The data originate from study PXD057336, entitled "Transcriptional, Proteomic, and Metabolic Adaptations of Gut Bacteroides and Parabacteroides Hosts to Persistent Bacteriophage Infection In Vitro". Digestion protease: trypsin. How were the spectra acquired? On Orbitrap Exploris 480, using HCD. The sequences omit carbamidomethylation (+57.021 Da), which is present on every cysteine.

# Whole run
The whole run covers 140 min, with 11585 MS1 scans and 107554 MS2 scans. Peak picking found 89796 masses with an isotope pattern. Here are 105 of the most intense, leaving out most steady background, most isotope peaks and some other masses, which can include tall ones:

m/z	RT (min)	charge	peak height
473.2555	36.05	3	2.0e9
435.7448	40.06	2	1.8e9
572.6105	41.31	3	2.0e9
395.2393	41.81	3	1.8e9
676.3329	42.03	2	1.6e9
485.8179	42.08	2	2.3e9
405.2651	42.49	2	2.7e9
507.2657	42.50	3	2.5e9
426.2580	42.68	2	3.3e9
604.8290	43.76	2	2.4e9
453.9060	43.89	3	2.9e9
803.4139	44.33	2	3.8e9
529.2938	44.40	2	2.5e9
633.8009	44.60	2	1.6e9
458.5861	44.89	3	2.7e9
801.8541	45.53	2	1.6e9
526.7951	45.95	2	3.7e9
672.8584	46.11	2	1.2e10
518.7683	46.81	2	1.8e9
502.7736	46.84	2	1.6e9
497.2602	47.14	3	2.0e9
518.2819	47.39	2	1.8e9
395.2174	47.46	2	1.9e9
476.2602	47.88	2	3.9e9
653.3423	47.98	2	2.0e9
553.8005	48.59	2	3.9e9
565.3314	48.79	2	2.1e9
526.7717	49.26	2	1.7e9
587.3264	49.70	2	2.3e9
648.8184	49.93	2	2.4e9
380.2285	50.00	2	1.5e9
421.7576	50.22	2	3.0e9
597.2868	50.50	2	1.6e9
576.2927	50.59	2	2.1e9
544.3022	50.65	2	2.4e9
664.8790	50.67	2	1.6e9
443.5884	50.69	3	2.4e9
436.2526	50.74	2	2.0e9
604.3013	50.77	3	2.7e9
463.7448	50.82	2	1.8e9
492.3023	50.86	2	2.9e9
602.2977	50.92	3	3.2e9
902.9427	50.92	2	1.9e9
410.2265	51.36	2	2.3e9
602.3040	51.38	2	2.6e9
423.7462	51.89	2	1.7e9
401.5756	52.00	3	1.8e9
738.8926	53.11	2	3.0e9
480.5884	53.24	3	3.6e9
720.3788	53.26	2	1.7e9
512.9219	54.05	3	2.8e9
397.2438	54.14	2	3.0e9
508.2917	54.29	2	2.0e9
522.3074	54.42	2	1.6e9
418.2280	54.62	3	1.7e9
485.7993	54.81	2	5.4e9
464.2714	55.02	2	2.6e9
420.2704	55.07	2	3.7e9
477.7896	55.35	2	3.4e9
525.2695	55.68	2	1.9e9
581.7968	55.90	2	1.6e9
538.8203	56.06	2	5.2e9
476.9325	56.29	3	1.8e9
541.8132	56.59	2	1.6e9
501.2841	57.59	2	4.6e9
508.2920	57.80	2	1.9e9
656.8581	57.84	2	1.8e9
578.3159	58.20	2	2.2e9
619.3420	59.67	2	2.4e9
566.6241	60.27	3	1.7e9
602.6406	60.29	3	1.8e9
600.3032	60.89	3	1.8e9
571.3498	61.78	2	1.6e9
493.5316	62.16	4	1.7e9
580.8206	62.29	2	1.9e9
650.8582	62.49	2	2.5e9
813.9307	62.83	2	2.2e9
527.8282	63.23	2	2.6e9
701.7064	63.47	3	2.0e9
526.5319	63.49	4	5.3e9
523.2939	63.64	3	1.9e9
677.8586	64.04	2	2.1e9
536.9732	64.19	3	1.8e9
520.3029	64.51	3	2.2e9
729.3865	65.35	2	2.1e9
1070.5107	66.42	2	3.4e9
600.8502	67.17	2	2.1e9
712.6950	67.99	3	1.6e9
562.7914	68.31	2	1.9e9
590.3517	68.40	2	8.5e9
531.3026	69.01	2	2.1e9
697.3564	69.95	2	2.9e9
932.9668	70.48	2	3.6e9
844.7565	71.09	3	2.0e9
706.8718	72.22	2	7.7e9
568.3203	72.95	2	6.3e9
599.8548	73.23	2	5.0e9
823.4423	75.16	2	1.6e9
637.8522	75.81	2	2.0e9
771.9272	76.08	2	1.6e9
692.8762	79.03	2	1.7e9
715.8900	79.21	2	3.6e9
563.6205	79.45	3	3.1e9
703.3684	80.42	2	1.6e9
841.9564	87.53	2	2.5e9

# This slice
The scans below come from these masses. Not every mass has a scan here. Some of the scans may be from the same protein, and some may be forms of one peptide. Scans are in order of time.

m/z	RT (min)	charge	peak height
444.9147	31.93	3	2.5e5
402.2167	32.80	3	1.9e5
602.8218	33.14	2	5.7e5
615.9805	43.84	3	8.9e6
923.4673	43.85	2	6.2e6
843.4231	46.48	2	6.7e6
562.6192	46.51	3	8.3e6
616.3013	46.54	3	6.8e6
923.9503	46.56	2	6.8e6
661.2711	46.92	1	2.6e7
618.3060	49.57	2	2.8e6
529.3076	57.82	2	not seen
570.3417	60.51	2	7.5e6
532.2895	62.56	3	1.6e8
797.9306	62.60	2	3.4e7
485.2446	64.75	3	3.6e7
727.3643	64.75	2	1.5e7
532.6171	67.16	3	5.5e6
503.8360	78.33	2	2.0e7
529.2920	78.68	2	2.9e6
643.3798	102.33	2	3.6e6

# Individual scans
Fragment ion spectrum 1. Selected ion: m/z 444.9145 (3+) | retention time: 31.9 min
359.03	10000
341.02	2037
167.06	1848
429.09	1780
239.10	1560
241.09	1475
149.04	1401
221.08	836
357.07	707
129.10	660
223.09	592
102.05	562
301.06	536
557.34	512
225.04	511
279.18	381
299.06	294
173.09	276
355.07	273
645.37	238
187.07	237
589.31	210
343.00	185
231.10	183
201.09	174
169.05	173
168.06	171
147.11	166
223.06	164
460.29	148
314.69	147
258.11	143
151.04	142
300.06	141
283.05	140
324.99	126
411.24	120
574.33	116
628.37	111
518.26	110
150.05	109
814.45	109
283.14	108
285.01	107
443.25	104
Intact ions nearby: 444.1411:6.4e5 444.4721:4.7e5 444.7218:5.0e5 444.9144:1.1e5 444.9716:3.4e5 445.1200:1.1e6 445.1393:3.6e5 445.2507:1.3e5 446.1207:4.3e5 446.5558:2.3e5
Peak identities:
y1: 147.11
y4: 460.29
y5: 574.33
y6: 645.37
b4: 518.26
b5: 589.31
y1-H2O: 129.10
imm E: 102.05
Candidate: KLM[Oxidation]EAVANQGKK (confidence 90%)

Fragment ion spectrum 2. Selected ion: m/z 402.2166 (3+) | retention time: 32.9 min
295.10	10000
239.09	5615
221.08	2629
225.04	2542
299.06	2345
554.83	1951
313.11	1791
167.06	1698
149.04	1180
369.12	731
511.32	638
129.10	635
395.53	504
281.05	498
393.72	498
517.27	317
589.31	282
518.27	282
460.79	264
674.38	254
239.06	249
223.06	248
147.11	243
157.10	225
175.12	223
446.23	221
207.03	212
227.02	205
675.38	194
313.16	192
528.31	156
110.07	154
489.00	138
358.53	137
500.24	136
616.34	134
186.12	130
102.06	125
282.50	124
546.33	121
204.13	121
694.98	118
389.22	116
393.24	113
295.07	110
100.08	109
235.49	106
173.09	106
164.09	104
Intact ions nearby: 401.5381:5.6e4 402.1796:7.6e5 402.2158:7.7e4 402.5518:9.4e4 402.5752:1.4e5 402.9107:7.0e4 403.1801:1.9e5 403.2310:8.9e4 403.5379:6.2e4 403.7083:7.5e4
Relative to scan 1, the neutral mass is about 128.09 Da lighter. Shared peaks include scan 1's b4, b5 and y1. Moved by the same mass: scan 1's y5 to 446.23 (y4 here), y6 to 517.27 (y5 here).
Peak identities:
y1: 147.11
y2: 204.13
y4: 446.23
y5: 517.27
y6: 616.34
b3: 389.22
b4: 518.27
b5: 589.31
y1-H2O: 129.10
y2-H2O: 186.12
y5-NH3: 500.24
imm E: 102.06
Candidate: KLM[Oxidation]EAVANQGK (confidence 90%)

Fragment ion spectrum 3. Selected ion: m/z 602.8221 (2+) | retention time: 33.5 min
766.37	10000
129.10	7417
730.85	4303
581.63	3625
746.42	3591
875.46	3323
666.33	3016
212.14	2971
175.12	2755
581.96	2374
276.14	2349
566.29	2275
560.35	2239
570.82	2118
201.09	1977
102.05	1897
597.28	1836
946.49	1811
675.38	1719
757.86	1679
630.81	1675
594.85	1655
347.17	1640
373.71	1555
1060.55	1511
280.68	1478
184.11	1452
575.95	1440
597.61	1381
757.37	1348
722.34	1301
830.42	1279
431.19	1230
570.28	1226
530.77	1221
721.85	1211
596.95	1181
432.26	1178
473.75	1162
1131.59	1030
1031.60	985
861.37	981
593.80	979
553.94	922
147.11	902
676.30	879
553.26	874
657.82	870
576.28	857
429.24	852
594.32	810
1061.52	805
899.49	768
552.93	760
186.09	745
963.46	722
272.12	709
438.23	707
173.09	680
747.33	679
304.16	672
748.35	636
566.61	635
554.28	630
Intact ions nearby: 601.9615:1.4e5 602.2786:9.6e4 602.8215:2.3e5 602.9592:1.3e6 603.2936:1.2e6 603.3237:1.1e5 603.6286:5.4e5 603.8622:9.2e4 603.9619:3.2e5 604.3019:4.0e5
Peak identities:
y1: 147.11
y9: 963.46
y1-H2O: 129.10
p-CH4SO 2+: 570.82
p-H2O 2+: 593.80
p-NH3 2+: 594.32
imm E: 102.05
Candidate: KLM[Oxidation]EAVANQGK (confidence 60%)

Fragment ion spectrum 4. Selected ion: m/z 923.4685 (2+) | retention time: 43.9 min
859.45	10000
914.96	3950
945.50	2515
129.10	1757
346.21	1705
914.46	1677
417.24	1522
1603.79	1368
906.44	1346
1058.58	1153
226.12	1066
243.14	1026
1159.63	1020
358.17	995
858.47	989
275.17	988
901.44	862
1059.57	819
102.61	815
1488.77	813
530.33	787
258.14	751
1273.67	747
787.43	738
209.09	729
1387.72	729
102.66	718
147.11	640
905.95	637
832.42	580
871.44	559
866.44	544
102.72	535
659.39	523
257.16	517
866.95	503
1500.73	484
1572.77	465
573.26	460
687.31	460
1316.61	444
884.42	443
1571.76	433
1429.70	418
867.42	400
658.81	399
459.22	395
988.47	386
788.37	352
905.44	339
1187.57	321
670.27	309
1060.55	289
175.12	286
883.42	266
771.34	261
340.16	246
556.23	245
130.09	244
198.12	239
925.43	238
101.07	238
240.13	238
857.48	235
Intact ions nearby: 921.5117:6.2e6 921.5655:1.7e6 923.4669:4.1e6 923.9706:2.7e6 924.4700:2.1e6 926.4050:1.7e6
Peak identities:
y1: 147.11
y2: 275.17
y3: 346.21
y4: 417.24
y5: 530.33
y7: 787.43
y8: 858.47
y9: 945.50
y10: 1058.58
y11: 1159.63
y12: 1273.67
y13: 1387.72
y14: 1488.77
y15: 1603.79
b2: 243.14
b3: 358.17
b4: 459.22
b5: 573.26
b6: 687.31
b8: 901.44
b9: 988.47
b11: 1187.57
b12: 1316.61
b12 2+: 658.81
b13: 1429.70
b14: 1500.73
b15: 1571.76
y1-H2O: 129.10
y1-NH3: 130.09
y2-H2O: 257.16
y2-NH3: 258.14
b2-NH3: 226.12
b3-H2O: 340.16
b5-NH3: 556.23
b6-NH3: 670.27
b8-H2O: 883.42
b8-NH3: 884.42
p-H2O 2+: 914.46
p-NH3 2+: 914.96
imm Q: 101.07
b15 isotope: 1572.77
Candidate: NKDTNNTLSAQELAAQK (confidence 99%)

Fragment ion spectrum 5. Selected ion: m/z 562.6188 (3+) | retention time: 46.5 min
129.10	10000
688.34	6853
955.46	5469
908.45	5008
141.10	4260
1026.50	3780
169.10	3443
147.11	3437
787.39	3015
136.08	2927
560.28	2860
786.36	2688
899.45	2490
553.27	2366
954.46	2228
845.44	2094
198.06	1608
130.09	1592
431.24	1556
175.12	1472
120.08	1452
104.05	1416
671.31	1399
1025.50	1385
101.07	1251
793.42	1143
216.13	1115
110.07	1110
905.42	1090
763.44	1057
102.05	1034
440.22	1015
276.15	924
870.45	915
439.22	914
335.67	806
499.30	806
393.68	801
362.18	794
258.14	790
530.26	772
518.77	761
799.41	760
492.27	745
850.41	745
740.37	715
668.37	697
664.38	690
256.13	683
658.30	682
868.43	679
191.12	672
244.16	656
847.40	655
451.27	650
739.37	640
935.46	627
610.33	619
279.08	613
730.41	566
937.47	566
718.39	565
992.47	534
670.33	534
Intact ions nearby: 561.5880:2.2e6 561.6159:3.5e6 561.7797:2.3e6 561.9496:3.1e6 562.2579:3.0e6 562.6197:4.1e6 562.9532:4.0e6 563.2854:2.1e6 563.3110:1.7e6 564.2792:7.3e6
Peak identities:
y1: 175.12
y4: 431.24
y5: 560.28
y6: 688.34
b7: 786.36
b7 2+: 393.68
b8: 899.45
y6-H2O: 670.33
y6-NH3: 671.31
y6-H2O 2+: 335.67
b5-H2O 2+: 256.13
imm Q: 101.07
imm E: 102.05
Candidate: AKEEAEQLVQEANAR (confidence 99%)

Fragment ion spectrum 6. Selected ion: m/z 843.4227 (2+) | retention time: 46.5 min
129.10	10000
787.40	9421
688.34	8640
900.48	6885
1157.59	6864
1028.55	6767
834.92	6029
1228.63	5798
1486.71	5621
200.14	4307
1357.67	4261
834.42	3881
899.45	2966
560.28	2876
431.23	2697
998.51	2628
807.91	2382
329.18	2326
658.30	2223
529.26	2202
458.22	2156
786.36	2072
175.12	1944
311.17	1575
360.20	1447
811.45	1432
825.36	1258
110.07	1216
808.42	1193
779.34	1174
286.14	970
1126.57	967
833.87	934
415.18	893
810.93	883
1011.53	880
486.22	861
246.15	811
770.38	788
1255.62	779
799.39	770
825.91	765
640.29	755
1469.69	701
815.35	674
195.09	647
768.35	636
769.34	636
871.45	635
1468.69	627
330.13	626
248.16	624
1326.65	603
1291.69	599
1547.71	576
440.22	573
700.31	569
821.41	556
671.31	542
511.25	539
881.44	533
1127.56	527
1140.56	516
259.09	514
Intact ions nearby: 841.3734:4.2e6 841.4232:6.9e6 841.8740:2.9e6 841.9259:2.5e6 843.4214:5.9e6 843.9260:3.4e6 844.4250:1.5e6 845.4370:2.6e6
The same neutral mass as scan 5, at another charge and at about the same time. Recurring here: scan 5's b7, b8, y1, y4, y5 and y6.
Peak identities:
y1: 175.12
y2: 246.15
y3: 360.20
y4: 431.23
y5: 560.28
y6: 688.34
y7: 787.40
y8: 900.48
y9: 1028.55
y10: 1157.59
y11: 1228.63
y12: 1357.67
y13: 1486.71
y14 2+: 807.91
b2: 200.14
b3: 329.18
b4: 458.22
b5: 529.26
b6: 658.30
b7: 786.36
b8: 899.45
b9: 998.51
b10: 1126.57
b11: 1255.62
b12: 1326.65
y6-NH3: 671.31
y7-NH3: 770.38
y9-NH3: 1011.53
y10-NH3: 1140.56
y13-H2O: 1468.69
y13-NH3: 1469.69
y14-NH3 2+: 799.39
b3-H2O: 311.17
b4-H2O: 440.22
b5-H2O: 511.25
b6-H2O: 640.29
b7-H2O: 768.35
b8-H2O: 881.44
a8: 871.45
p-H2O 2+: 834.42
p-NH3 2+: 834.92
int(EE): 259.09
int(EEA): 330.13
Candidate: AKEEAEQLVQEANAR (confidence 99%)

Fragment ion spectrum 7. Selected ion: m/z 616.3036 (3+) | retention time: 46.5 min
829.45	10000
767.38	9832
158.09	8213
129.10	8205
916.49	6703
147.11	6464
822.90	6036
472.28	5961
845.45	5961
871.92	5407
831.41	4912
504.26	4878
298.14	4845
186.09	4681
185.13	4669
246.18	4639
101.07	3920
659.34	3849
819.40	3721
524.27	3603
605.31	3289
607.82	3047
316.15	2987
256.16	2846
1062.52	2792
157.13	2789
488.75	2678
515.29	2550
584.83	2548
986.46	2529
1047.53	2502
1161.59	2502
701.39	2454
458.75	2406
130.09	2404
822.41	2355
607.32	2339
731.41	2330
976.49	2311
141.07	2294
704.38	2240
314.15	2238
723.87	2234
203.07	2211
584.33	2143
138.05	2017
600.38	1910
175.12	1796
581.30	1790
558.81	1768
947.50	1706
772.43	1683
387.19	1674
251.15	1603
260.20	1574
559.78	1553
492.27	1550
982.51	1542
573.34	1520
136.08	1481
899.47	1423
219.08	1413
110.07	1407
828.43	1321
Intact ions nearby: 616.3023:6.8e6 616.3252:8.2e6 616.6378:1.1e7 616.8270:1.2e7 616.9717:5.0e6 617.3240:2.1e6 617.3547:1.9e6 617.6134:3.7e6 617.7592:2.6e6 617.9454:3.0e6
Peak identities:
y1: 175.12
y4: 504.26
y5: 605.31
y6: 704.38
y7: 819.40
y8: 947.50
y9: 1062.52
y10: 1161.59
y10 2+: 581.30
y12 2+: 659.34
y13 2+: 723.87
y14 2+: 767.38
y15 2+: 831.41
b2: 186.09
b3: 314.15
y15-H2O 2+: 822.41
y15-NH3 2+: 822.90
a2: 158.09
int(DVT-H2O): 298.14
int(DVT): 316.15
imm Q: 101.07
Candidate: NAQSEGVVDKDVTPTMR (confidence 99%)
Another precursor seems to contribute: LAAM[Oxidation]GAQNAQLK [z=2] - y1 147.11, b2 185.13, b3 256.16, y2 260.20, y5 573.34, y6 701.39, y7 772.43, y8 829.45, y9 976.49, y10 1047.53

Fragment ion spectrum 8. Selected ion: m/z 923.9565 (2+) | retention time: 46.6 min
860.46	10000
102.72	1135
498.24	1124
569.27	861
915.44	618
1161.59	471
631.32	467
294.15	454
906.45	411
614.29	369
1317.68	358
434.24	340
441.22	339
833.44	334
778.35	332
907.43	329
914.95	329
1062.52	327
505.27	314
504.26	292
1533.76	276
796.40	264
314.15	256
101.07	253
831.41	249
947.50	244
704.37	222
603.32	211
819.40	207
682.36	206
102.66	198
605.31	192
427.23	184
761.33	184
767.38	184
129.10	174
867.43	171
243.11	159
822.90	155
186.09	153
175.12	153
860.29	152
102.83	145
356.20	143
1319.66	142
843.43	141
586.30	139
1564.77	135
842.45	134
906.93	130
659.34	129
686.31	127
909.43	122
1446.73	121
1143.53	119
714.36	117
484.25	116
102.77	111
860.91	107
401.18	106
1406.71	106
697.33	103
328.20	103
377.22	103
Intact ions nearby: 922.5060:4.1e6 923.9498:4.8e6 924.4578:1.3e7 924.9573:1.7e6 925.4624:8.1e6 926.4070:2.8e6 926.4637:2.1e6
Same neutral mass as scan 7, in a different charge state and at about the same time. Recurring here: scan 7's y6, y7, y8, y9, y10, y12 2+, y14 2+ and y15 2+.
Peak identities:
y1: 175.12
y4: 504.26
y5: 605.31
y6: 704.37
y7: 819.40
y8: 947.50
y9: 1062.52
y10: 1161.59
y12: 1317.68
y12 2+: 659.34
y13: 1446.73
y14: 1533.76
y14 2+: 767.38
y15 2+: 831.41
b2: 186.09
b3: 314.15
b4: 401.18
b7: 686.31
b11: 1143.53
y15-NH3 2+: 822.90
p-H2O 2+: 914.95
p-NH3 2+: 915.44
imm Q: 101.07
Candidate: NAQSEGVVDKDVTPTMR (confidence 90%)

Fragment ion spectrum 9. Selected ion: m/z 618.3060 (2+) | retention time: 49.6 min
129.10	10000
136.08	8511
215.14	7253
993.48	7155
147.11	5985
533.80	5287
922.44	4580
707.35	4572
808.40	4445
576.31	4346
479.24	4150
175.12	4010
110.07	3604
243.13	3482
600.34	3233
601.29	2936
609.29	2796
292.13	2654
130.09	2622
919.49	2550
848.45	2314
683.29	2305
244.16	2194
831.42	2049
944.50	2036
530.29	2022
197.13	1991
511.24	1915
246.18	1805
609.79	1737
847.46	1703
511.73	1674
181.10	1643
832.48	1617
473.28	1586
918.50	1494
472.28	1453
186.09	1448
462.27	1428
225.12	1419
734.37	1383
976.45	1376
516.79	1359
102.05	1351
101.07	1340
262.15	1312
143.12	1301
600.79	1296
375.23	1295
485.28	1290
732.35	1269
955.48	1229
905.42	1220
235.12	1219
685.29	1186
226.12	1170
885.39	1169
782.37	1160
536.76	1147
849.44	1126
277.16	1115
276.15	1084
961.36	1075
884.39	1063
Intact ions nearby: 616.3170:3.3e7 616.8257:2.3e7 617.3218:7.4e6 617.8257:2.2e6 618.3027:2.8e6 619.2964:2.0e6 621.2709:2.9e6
Peak identities:
y1: 175.12
y2: 262.15
y4: 462.27
y5: 576.31
y6: 707.35
y7: 808.40
y8: 922.44
y9: 993.48
b2: 243.13
y8-NH3: 905.42
y9-NH3: 976.45
b2-H2O: 225.12
a1: 102.05
a2: 215.14
p-H2O 2+: 609.29
p-NH3 2+: 609.79
Candidate: ELANTMNSISR (confidence 99%)

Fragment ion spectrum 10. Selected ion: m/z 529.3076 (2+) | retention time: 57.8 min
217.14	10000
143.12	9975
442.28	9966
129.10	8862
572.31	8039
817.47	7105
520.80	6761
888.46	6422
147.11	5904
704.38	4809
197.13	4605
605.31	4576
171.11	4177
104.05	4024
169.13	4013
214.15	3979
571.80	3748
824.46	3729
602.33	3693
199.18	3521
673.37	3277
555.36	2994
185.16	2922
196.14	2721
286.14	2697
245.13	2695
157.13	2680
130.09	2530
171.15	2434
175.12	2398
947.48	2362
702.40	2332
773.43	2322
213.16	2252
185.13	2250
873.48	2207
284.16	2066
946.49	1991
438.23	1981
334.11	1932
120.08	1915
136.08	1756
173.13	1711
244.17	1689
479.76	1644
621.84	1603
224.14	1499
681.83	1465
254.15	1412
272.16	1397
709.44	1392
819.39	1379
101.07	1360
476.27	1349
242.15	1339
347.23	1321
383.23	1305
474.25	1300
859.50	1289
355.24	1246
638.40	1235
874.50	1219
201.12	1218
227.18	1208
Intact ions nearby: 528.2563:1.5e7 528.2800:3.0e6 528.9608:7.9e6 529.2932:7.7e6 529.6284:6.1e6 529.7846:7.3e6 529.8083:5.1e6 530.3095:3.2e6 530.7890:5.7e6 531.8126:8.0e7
Peak identities:
y1: 147.11
y6: 602.33
y7: 673.37
y9: 873.48
b2: 185.13
b3: 272.16
y1-H2O: 129.10
y1-NH3: 130.09
b3-H2O: 254.15
a2: 157.13
a3: 244.17
imm M: 104.05
Candidate: LASIAPGAMVK (confidence 99%)
Another precursor seems to contribute: AVDAM[Oxidation]IPIGR [z=2] - b2 171.11, y1 175.12, b3 286.14, y4 442.28, y5 555.36, y6 702.40, y7 773.43, y8 888.46

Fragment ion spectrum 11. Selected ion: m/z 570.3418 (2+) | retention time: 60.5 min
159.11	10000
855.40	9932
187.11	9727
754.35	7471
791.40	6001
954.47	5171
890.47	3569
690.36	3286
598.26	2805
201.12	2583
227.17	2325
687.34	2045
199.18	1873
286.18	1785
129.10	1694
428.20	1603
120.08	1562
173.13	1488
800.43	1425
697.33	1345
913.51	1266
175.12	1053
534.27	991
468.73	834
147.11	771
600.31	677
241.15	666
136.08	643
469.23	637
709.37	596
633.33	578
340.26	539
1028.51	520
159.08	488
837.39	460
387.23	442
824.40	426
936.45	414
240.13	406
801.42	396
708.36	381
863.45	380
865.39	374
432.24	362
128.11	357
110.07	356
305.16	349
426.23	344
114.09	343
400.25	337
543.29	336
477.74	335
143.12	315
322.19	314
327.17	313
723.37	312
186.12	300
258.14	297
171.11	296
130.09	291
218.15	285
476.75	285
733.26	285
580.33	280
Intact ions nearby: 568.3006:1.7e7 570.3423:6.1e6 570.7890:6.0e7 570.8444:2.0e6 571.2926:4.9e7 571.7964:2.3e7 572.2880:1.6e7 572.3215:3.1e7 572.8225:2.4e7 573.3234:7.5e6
Peak identities:
y1: 147.11
y6: 543.29
y7: 600.31
y8: 687.34
y9: 800.43
y10: 913.51
b2: 227.17
b3: 340.26
y1-H2O: 129.10
y1-NH3: 130.09
y2-H2O: 186.12
y2-NH3: 187.11
a2: 199.18
int(ISG-H2O): 240.13
int(ISG): 258.14
Candidate: ILIISGPNAGGK (confidence 99%)
Another precursor seems to contribute: SVVTGVEM[Oxidation]FR [z=2] - y1 175.12, b3 286.18, y2 322.19, y4 598.26, y5 697.33, y6 754.35, y7 855.40, y8 954.47

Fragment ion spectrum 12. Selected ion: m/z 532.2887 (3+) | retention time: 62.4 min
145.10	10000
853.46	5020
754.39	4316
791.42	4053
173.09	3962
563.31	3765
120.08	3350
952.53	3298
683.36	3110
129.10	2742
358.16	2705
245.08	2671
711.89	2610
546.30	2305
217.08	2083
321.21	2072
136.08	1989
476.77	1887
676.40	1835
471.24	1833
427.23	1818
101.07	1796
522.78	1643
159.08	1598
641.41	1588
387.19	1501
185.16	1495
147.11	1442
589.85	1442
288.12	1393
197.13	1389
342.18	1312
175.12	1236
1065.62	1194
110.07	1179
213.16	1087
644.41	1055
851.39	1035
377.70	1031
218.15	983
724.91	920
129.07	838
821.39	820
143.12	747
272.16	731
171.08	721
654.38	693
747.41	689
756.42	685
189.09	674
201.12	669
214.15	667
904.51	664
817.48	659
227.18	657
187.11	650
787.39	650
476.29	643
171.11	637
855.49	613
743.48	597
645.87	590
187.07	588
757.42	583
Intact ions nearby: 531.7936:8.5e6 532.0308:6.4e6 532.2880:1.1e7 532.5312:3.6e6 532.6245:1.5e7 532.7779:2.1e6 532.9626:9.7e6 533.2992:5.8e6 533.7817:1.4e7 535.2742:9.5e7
Peak identities:
y1: 175.12
y5: 546.30
y6: 683.36
y6 2+: 342.18
y7: 754.39
y7 2+: 377.70
y8: 853.46
y8 2+: 427.23
y9: 952.53
y9 2+: 476.77
y10: 1065.62
y11 2+: 589.85
y12 2+: 654.38
y13 2+: 711.89
y14 2+: 747.41
b2: 173.09
b3: 288.12
y12-NH3 2+: 645.87
a2: 145.10
int(VA-CO): 143.12
int(AD-CO): 159.08
int(VA): 171.11
int(LV-CO): 185.16
int(AD): 187.07
int(SL): 201.12
int(LV): 213.16
int(DE-CO): 217.08
int(LL): 227.18
int(DE): 245.08
int(DEL): 358.16
int(DELL): 471.24
imm H: 110.07
Candidate: TADELLVVAHGNSLR (confidence 99%)

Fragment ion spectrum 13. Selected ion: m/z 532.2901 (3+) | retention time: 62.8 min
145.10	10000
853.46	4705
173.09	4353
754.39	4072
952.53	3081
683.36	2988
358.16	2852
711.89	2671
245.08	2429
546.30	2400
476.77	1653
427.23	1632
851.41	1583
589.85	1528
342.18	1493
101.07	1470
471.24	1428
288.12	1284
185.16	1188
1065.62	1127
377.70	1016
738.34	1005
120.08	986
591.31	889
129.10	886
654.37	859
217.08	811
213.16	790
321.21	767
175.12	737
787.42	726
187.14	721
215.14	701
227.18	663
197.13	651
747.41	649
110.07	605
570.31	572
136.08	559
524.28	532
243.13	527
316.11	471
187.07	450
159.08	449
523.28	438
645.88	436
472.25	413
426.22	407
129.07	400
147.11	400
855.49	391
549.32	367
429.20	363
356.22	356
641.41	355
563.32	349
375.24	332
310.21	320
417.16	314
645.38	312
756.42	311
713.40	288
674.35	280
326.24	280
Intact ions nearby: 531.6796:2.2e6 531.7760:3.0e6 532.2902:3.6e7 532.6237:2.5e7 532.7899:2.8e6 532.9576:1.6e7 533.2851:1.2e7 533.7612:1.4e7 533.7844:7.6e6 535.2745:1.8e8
The same precursor as scan 12 and at about the same time. The peaks in common include scan 12's y8 2+, y9, y9 2+, y10, y11 2+, y12 2+, y13 2+ and y14 2+.
Peak identities:
y1: 175.12
y3: 375.24
y5: 546.30
y6: 683.36
y6 2+: 342.18
y7: 754.39
y7 2+: 377.70
y8: 853.46
y8 2+: 427.23
y9: 952.53
y9 2+: 476.77
y10: 1065.62
y11 2+: 589.85
y12 2+: 654.37
y13 2+: 711.89
y14 2+: 747.41
b2: 173.09
b3: 288.12
b4: 417.16
y4-NH3: 472.25
a2: 145.10
int(AD-CO): 159.08
int(LV-CO): 185.16
int(AD): 187.07
int(LV): 213.16
int(EL-CO): 215.14
int(DE-CO): 217.08
int(LL): 227.18
int(EL): 243.13
int(DE): 245.08
int(ADE): 316.11
int(LLV): 326.24
int(ELL): 356.22
int(DEL): 358.16
int(ADEL): 429.20
int(DELL): 471.24
imm H: 110.07
Candidate: TADELLVVAHGNSLR (confidence 99%)

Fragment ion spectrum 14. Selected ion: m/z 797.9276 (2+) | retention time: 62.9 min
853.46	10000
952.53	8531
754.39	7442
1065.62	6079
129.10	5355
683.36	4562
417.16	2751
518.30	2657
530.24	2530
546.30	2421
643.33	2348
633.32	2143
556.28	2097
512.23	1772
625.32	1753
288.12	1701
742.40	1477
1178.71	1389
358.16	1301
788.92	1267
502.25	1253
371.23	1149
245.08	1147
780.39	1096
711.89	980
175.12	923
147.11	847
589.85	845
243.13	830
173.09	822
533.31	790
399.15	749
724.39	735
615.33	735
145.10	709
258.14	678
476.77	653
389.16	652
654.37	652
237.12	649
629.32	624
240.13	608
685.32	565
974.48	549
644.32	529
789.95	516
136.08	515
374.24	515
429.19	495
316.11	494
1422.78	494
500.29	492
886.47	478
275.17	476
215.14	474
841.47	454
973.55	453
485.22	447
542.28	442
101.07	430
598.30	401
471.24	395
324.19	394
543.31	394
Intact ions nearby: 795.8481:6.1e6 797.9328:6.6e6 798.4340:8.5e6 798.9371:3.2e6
The same neutral mass as scan 12, at another charge. Shared peaks include scan 12's y7, y8, y9, y9 2+, y10, y11 2+, y12 2+ and y13 2+.
Peak identities:
y1: 175.12
y5: 546.30
y6: 683.36
y7: 754.39
y8: 853.46
y9: 952.53
y9 2+: 476.77
y10: 1065.62
y10 2+: 533.31
y11: 1178.71
y11 2+: 589.85
y12 2+: 654.37
y13 2+: 711.89
b2: 173.09
b3: 288.12
b4: 417.16
b5: 530.24
b6: 643.33
b7: 742.40
b8: 841.47
b4-H2O: 399.15
b5-H2O: 512.23
b6-H2O: 625.32
b7-H2O: 724.39
a2: 145.10
a4: 389.16
a5: 502.25
a6: 615.33
p-H2O 2+: 788.92
int(EL-CO): 215.14
int(EL): 243.13
int(DE): 245.08
int(ADE): 316.11
int(DEL): 358.16
int(DELL): 471.24
Candidate: TADELLVVAHGNSLR (confidence 99%)

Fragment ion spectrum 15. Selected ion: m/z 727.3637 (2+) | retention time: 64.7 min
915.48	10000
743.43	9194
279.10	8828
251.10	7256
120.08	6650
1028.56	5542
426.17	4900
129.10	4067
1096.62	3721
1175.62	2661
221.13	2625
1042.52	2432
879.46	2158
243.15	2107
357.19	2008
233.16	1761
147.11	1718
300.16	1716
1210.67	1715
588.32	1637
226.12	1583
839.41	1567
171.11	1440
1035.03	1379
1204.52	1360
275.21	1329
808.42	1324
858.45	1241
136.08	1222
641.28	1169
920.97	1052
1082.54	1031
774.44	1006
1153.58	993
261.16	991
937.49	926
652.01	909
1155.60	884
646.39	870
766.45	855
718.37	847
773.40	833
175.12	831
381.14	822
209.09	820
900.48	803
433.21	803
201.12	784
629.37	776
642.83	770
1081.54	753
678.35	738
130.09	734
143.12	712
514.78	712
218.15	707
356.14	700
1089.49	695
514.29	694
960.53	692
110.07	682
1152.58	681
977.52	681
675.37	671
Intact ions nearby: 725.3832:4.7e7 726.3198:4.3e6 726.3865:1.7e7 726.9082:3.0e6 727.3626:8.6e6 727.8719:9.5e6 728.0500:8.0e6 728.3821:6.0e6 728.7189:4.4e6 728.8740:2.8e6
Peak identities:
y1: 147.11
y2: 275.21
y6: 743.43
y7: 858.45
y8: 915.48
y9: 1028.56
y9 2+: 514.78
y10: 1175.62
y10 2+: 588.32
b2: 279.10
b3: 426.17
y1-H2O: 129.10
y1-NH3: 130.09
a2: 251.10
int(FL-CO): 233.16
int(FL): 261.16
int(PEE): 356.14
imm F: 120.08
imm Y: 136.08
Candidate: DYFLGDPEEIKK (confidence 99%)
Another precursor seems to contribute: VAELYAAFEKDAK [z=2] - b2 171.11, y2 218.15, b3 300.16, b7 718.37, y7 808.42, y8 879.46, y9 1042.52, y10 1155.60

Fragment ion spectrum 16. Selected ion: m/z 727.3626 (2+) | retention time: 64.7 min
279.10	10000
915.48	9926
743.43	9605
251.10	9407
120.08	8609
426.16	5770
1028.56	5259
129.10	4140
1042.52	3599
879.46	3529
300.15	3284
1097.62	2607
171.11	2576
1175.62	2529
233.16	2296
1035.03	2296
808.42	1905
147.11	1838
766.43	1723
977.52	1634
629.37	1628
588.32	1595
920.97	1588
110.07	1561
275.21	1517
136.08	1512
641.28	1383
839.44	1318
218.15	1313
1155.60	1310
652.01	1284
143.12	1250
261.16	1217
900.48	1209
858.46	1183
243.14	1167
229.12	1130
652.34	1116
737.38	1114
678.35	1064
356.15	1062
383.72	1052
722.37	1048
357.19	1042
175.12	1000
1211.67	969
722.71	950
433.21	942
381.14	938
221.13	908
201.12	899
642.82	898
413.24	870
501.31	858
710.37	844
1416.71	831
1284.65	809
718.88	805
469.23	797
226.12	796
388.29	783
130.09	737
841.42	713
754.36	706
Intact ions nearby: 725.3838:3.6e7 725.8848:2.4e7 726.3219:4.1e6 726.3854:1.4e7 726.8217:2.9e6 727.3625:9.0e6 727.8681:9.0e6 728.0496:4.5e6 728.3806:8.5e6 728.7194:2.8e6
Same precursor as scan 15 and at about the same time. Shared peaks include scan 15's b3, y1, y2, y6, y7, y8, y9 and y10 2+.
Peak identities:
y1: 147.11
y2: 275.21
y3: 388.29
y6: 743.43
y7: 858.46
y8: 915.48
y9: 1028.56
y10 2+: 588.32
b2: 279.10
b3: 426.16
y1-H2O: 129.10
y1-NH3: 130.09
a2: 251.10
int(FL-CO): 233.16
int(FL): 261.16
int(PEE): 356.15
int(FLGD): 433.21
int(PEEI): 469.23
imm F: 120.08
imm Y: 136.08
Candidate: DYFLGDPEEIKK (confidence 99%)
Another precursor seems to contribute: VAELYAAFEKDAK [z=2] - b2 171.11, y2 218.15, b3 300.15, b4 413.24, y6 737.38, y7 808.42, y8 879.46, y9 1042.52, y10 1155.60, y11 1284.65

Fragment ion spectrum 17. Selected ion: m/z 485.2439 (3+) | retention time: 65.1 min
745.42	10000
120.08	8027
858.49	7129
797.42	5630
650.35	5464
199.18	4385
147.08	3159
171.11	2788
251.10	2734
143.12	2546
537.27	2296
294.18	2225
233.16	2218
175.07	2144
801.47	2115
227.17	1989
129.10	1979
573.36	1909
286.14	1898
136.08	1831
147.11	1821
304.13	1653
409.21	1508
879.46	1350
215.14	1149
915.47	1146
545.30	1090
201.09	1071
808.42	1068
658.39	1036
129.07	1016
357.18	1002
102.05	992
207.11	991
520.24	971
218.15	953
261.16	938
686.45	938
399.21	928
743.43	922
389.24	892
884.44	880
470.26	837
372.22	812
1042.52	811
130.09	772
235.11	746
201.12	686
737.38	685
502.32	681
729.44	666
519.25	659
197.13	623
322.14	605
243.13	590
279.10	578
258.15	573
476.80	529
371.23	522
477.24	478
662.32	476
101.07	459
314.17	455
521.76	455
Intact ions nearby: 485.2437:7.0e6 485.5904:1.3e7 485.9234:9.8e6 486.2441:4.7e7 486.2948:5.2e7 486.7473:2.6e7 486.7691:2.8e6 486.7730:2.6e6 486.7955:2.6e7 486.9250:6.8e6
Same neutral mass as scan 16, at another charge and at about the same time. The peaks in common include scan 16's b2, y1, y6 and y8.
Peak identities:
y1: 147.11
y6: 743.43
y6 2+: 372.22
y8: 915.47
b2: 279.10
y1-H2O: 129.10
y1-NH3: 130.09
a2: 251.10
imm E: 102.05
imm F: 120.08
imm Y: 136.08
Candidate: DYFLGDPEEIKK (confidence 90%)
Another precursor seems to contribute: SSFLQDFK [z=2] - b2 175.07, y2 294.18, b3 322.14, y3 409.21, y4 537.27, y5 650.35, y6 797.42, y7 884.44

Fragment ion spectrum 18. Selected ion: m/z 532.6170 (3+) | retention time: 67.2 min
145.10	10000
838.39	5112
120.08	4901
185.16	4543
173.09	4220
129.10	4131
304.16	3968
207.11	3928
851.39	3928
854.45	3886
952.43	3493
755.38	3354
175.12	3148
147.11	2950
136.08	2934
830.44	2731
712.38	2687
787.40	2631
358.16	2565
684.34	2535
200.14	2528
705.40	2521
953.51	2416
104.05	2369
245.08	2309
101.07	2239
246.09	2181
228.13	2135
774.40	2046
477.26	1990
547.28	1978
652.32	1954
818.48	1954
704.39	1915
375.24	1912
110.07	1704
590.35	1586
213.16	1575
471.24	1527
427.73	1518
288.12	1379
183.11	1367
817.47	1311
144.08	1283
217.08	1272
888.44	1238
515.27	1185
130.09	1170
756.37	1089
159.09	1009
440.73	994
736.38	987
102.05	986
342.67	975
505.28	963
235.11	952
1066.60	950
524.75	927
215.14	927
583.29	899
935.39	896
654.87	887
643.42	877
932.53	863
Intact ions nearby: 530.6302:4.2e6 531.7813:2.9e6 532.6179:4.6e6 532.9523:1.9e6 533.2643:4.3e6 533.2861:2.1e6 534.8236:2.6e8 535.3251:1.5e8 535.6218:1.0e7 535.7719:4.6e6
Against scan 13, the neutral mass is about 0.98 Da heavier. Recurring here: scan 13's b2, b3, y1 and y3. Moved by the same mass, divided by the ion's charge: that scan's y5 to 547.28, y6 to 684.34, y6 2+ to 342.67, y7 to 755.38, y8 to 854.45.
Peak identities:
y1: 175.12
y3: 375.24
y5: 547.28
y6: 684.34
y6 2+: 342.67
y7: 755.38
y8: 854.45
y8 2+: 427.73
y9: 953.51
y9 2+: 477.26
y10: 1066.60
y11 2+: 590.35
y12 2+: 654.87
y13 2+: 712.38
b2: 173.09
b3: 288.12
a2: 145.10
int(DEL): 358.16
int(DELL): 471.24
imm E: 102.05
imm H: 110.07
Candidate: TADELLVVAHGN[Deamidated]SLR (confidence 98%)

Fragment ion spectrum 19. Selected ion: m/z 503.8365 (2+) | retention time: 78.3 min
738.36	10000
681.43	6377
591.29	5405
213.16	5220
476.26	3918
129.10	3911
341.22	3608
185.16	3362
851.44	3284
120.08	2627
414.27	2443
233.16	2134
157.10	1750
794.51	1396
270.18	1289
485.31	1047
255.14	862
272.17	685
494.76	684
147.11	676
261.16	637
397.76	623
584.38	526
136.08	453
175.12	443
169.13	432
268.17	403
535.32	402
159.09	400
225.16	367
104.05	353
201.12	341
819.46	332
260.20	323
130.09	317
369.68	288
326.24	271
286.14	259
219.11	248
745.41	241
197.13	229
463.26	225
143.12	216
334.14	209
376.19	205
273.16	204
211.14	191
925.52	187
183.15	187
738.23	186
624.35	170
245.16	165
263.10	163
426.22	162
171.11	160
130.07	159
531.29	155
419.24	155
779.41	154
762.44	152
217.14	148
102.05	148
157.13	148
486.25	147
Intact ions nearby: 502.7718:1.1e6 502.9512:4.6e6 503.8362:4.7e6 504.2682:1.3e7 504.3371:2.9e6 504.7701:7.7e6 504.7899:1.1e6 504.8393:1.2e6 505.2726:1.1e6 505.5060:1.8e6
Peak identities:
y1: 147.11
y2: 260.20
y4: 414.27
y5: 485.31
y6: 584.38
y7: 681.43
y7 2+: 341.22
y8: 794.51
y8 2+: 397.76
b2: 213.16
b3: 326.24
y1-H2O: 129.10
y1-NH3: 130.09
a2: 185.16
int(PVA): 268.17
int(PVAPGL): 535.32
Candidate: LVIPVAPGLK (confidence 99%)
Another precursor seems to contribute: GVIFDGFPR [z=2] - b2 157.10, y1 175.12, b3 270.18, y2 272.17, y3 419.24, y4 476.26, y5 591.29, y6 738.36, y7 851.44

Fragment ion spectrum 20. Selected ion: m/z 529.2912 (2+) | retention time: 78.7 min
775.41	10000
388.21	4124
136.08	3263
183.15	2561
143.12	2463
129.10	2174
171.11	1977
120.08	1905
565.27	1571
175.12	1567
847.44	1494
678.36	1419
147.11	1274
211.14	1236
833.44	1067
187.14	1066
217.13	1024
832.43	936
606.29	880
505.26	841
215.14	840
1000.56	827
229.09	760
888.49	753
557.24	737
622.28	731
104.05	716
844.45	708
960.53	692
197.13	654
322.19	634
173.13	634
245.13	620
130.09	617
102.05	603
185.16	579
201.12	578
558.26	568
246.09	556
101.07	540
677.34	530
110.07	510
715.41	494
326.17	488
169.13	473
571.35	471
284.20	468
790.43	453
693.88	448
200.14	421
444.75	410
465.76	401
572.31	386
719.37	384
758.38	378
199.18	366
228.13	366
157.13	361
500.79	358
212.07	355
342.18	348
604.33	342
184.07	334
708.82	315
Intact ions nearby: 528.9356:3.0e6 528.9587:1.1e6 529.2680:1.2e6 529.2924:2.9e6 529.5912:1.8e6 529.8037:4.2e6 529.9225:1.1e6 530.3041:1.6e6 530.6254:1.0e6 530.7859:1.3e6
Peak identities:
y1: 147.11
y7: 847.44
y8: 960.53
b2: 211.14
b3: 326.17
y1-H2O: 129.10
y1-NH3: 130.09
a2: 183.15
imm E: 102.05
Candidate: PLDIELTEK (confidence 65%); PLGPMSGSLAK (confidence 5%)
More than one sequence is compatible with the scan.

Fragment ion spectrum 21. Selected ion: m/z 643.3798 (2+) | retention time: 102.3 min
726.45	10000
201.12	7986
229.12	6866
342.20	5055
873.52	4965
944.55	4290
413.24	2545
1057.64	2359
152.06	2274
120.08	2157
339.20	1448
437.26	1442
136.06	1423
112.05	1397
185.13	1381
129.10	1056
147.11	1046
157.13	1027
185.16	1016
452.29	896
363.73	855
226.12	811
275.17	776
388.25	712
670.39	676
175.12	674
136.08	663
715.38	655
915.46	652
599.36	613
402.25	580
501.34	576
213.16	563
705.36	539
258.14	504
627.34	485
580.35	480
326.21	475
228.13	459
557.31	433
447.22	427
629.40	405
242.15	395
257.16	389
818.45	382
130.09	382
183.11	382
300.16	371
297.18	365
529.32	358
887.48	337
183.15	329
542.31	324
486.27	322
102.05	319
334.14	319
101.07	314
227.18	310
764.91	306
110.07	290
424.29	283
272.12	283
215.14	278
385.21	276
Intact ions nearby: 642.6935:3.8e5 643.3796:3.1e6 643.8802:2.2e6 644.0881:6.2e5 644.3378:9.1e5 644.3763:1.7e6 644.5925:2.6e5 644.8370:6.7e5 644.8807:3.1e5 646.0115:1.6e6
Peak identities:
y1: 147.11
y2: 275.17
y3: 388.25
y4: 501.34
y5: 629.40
y6: 726.45
y6 2+: 363.73
y7: 873.52
y7 2+: 437.26
y8: 944.55
y9: 1057.64
b2: 229.12
b3: 342.20
b4: 413.24
y1-H2O: 129.10
y1-NH3: 130.09
y2-H2O: 257.16
y2-NH3: 258.14
a2: 201.12
int(LA-CO): 157.13
int(LA): 185.13
int(PQ): 226.12
int(IL): 227.18
int(QL): 242.15
int(PQL): 339.20
int(PQLI): 452.29
int(FPQL): 486.27
int(PQLIQ): 580.35
imm Q: 101.07
imm F: 120.08
Candidate: DILAFPQLIQK (confidence 99%)

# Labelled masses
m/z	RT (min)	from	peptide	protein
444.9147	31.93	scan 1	KLM[Oxidation]EAVANQGKK	gpmA (or a close relative)
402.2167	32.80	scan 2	KLM[Oxidation]EAVANQGK	gpmA (or a close relative)
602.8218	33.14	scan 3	KLM[Oxidation]EAVANQGK (uncertain)	gpmA (or a close relative), if the peptide is right
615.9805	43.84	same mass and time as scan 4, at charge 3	NKDTNNTLSAQELAAQK	mutS2
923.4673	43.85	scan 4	NKDTNNTLSAQELAAQK	mutS2
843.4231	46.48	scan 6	AKEEAEQLVQEANAR	mutS2
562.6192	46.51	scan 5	AKEEAEQLVQEANAR	mutS2
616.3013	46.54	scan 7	NAQSEGVVDKDVTPTMR	mutS2
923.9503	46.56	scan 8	NAQSEGVVDKDVTPTMR	mutS2
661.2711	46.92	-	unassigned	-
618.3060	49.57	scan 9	ELANTMNSISR	mutS2
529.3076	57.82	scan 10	LASIAPGAMVK	mutS2
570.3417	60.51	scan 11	ILIISGPNAGGK	mutS2
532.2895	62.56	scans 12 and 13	TADELLVVAHGNSLR	gpmA
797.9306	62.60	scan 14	TADELLVVAHGNSLR	gpmA
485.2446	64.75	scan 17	DYFLGDPEEIKK	gpmA
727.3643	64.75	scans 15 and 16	DYFLGDPEEIKK	gpmA
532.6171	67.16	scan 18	TADELLVVAHGN[Deamidated]SLR	gpmA
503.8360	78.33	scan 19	LVIPVAPGLK	mutS2
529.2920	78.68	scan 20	PLDIELTEK (uncertain)	mutS2, if the peptide is right
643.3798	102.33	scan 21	DILAFPQLIQK	mutS2

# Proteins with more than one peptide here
- Scans 1, 2, 12, 13, 14, 15, 16, 17 and 18: 4 peptides of 2,3-bisphosphoglycerate-dependent phosphoglycerate mutase (gpmA, A0A3E4L1F6, Bacteroides intestinalis). These scans cover residues 173-187 and 225-247 of its 247 residues. 2 of the peptides could also come from a close relative. Scan 3 may belong here too.
- Scans 4, 5, 6, 7, 8, 9, 10, 11, 19 and 21: 8 peptides of Endonuclease MutS2 (mutS2, A0A3E4KXJ0, Bacteroides intestinalis). These scans cover residues 130-140, 165-175, 183-199, 203-212, 342-353, 584-598, 661-677 and 685-695 of its 841 residues. Scan 20 may belong here too.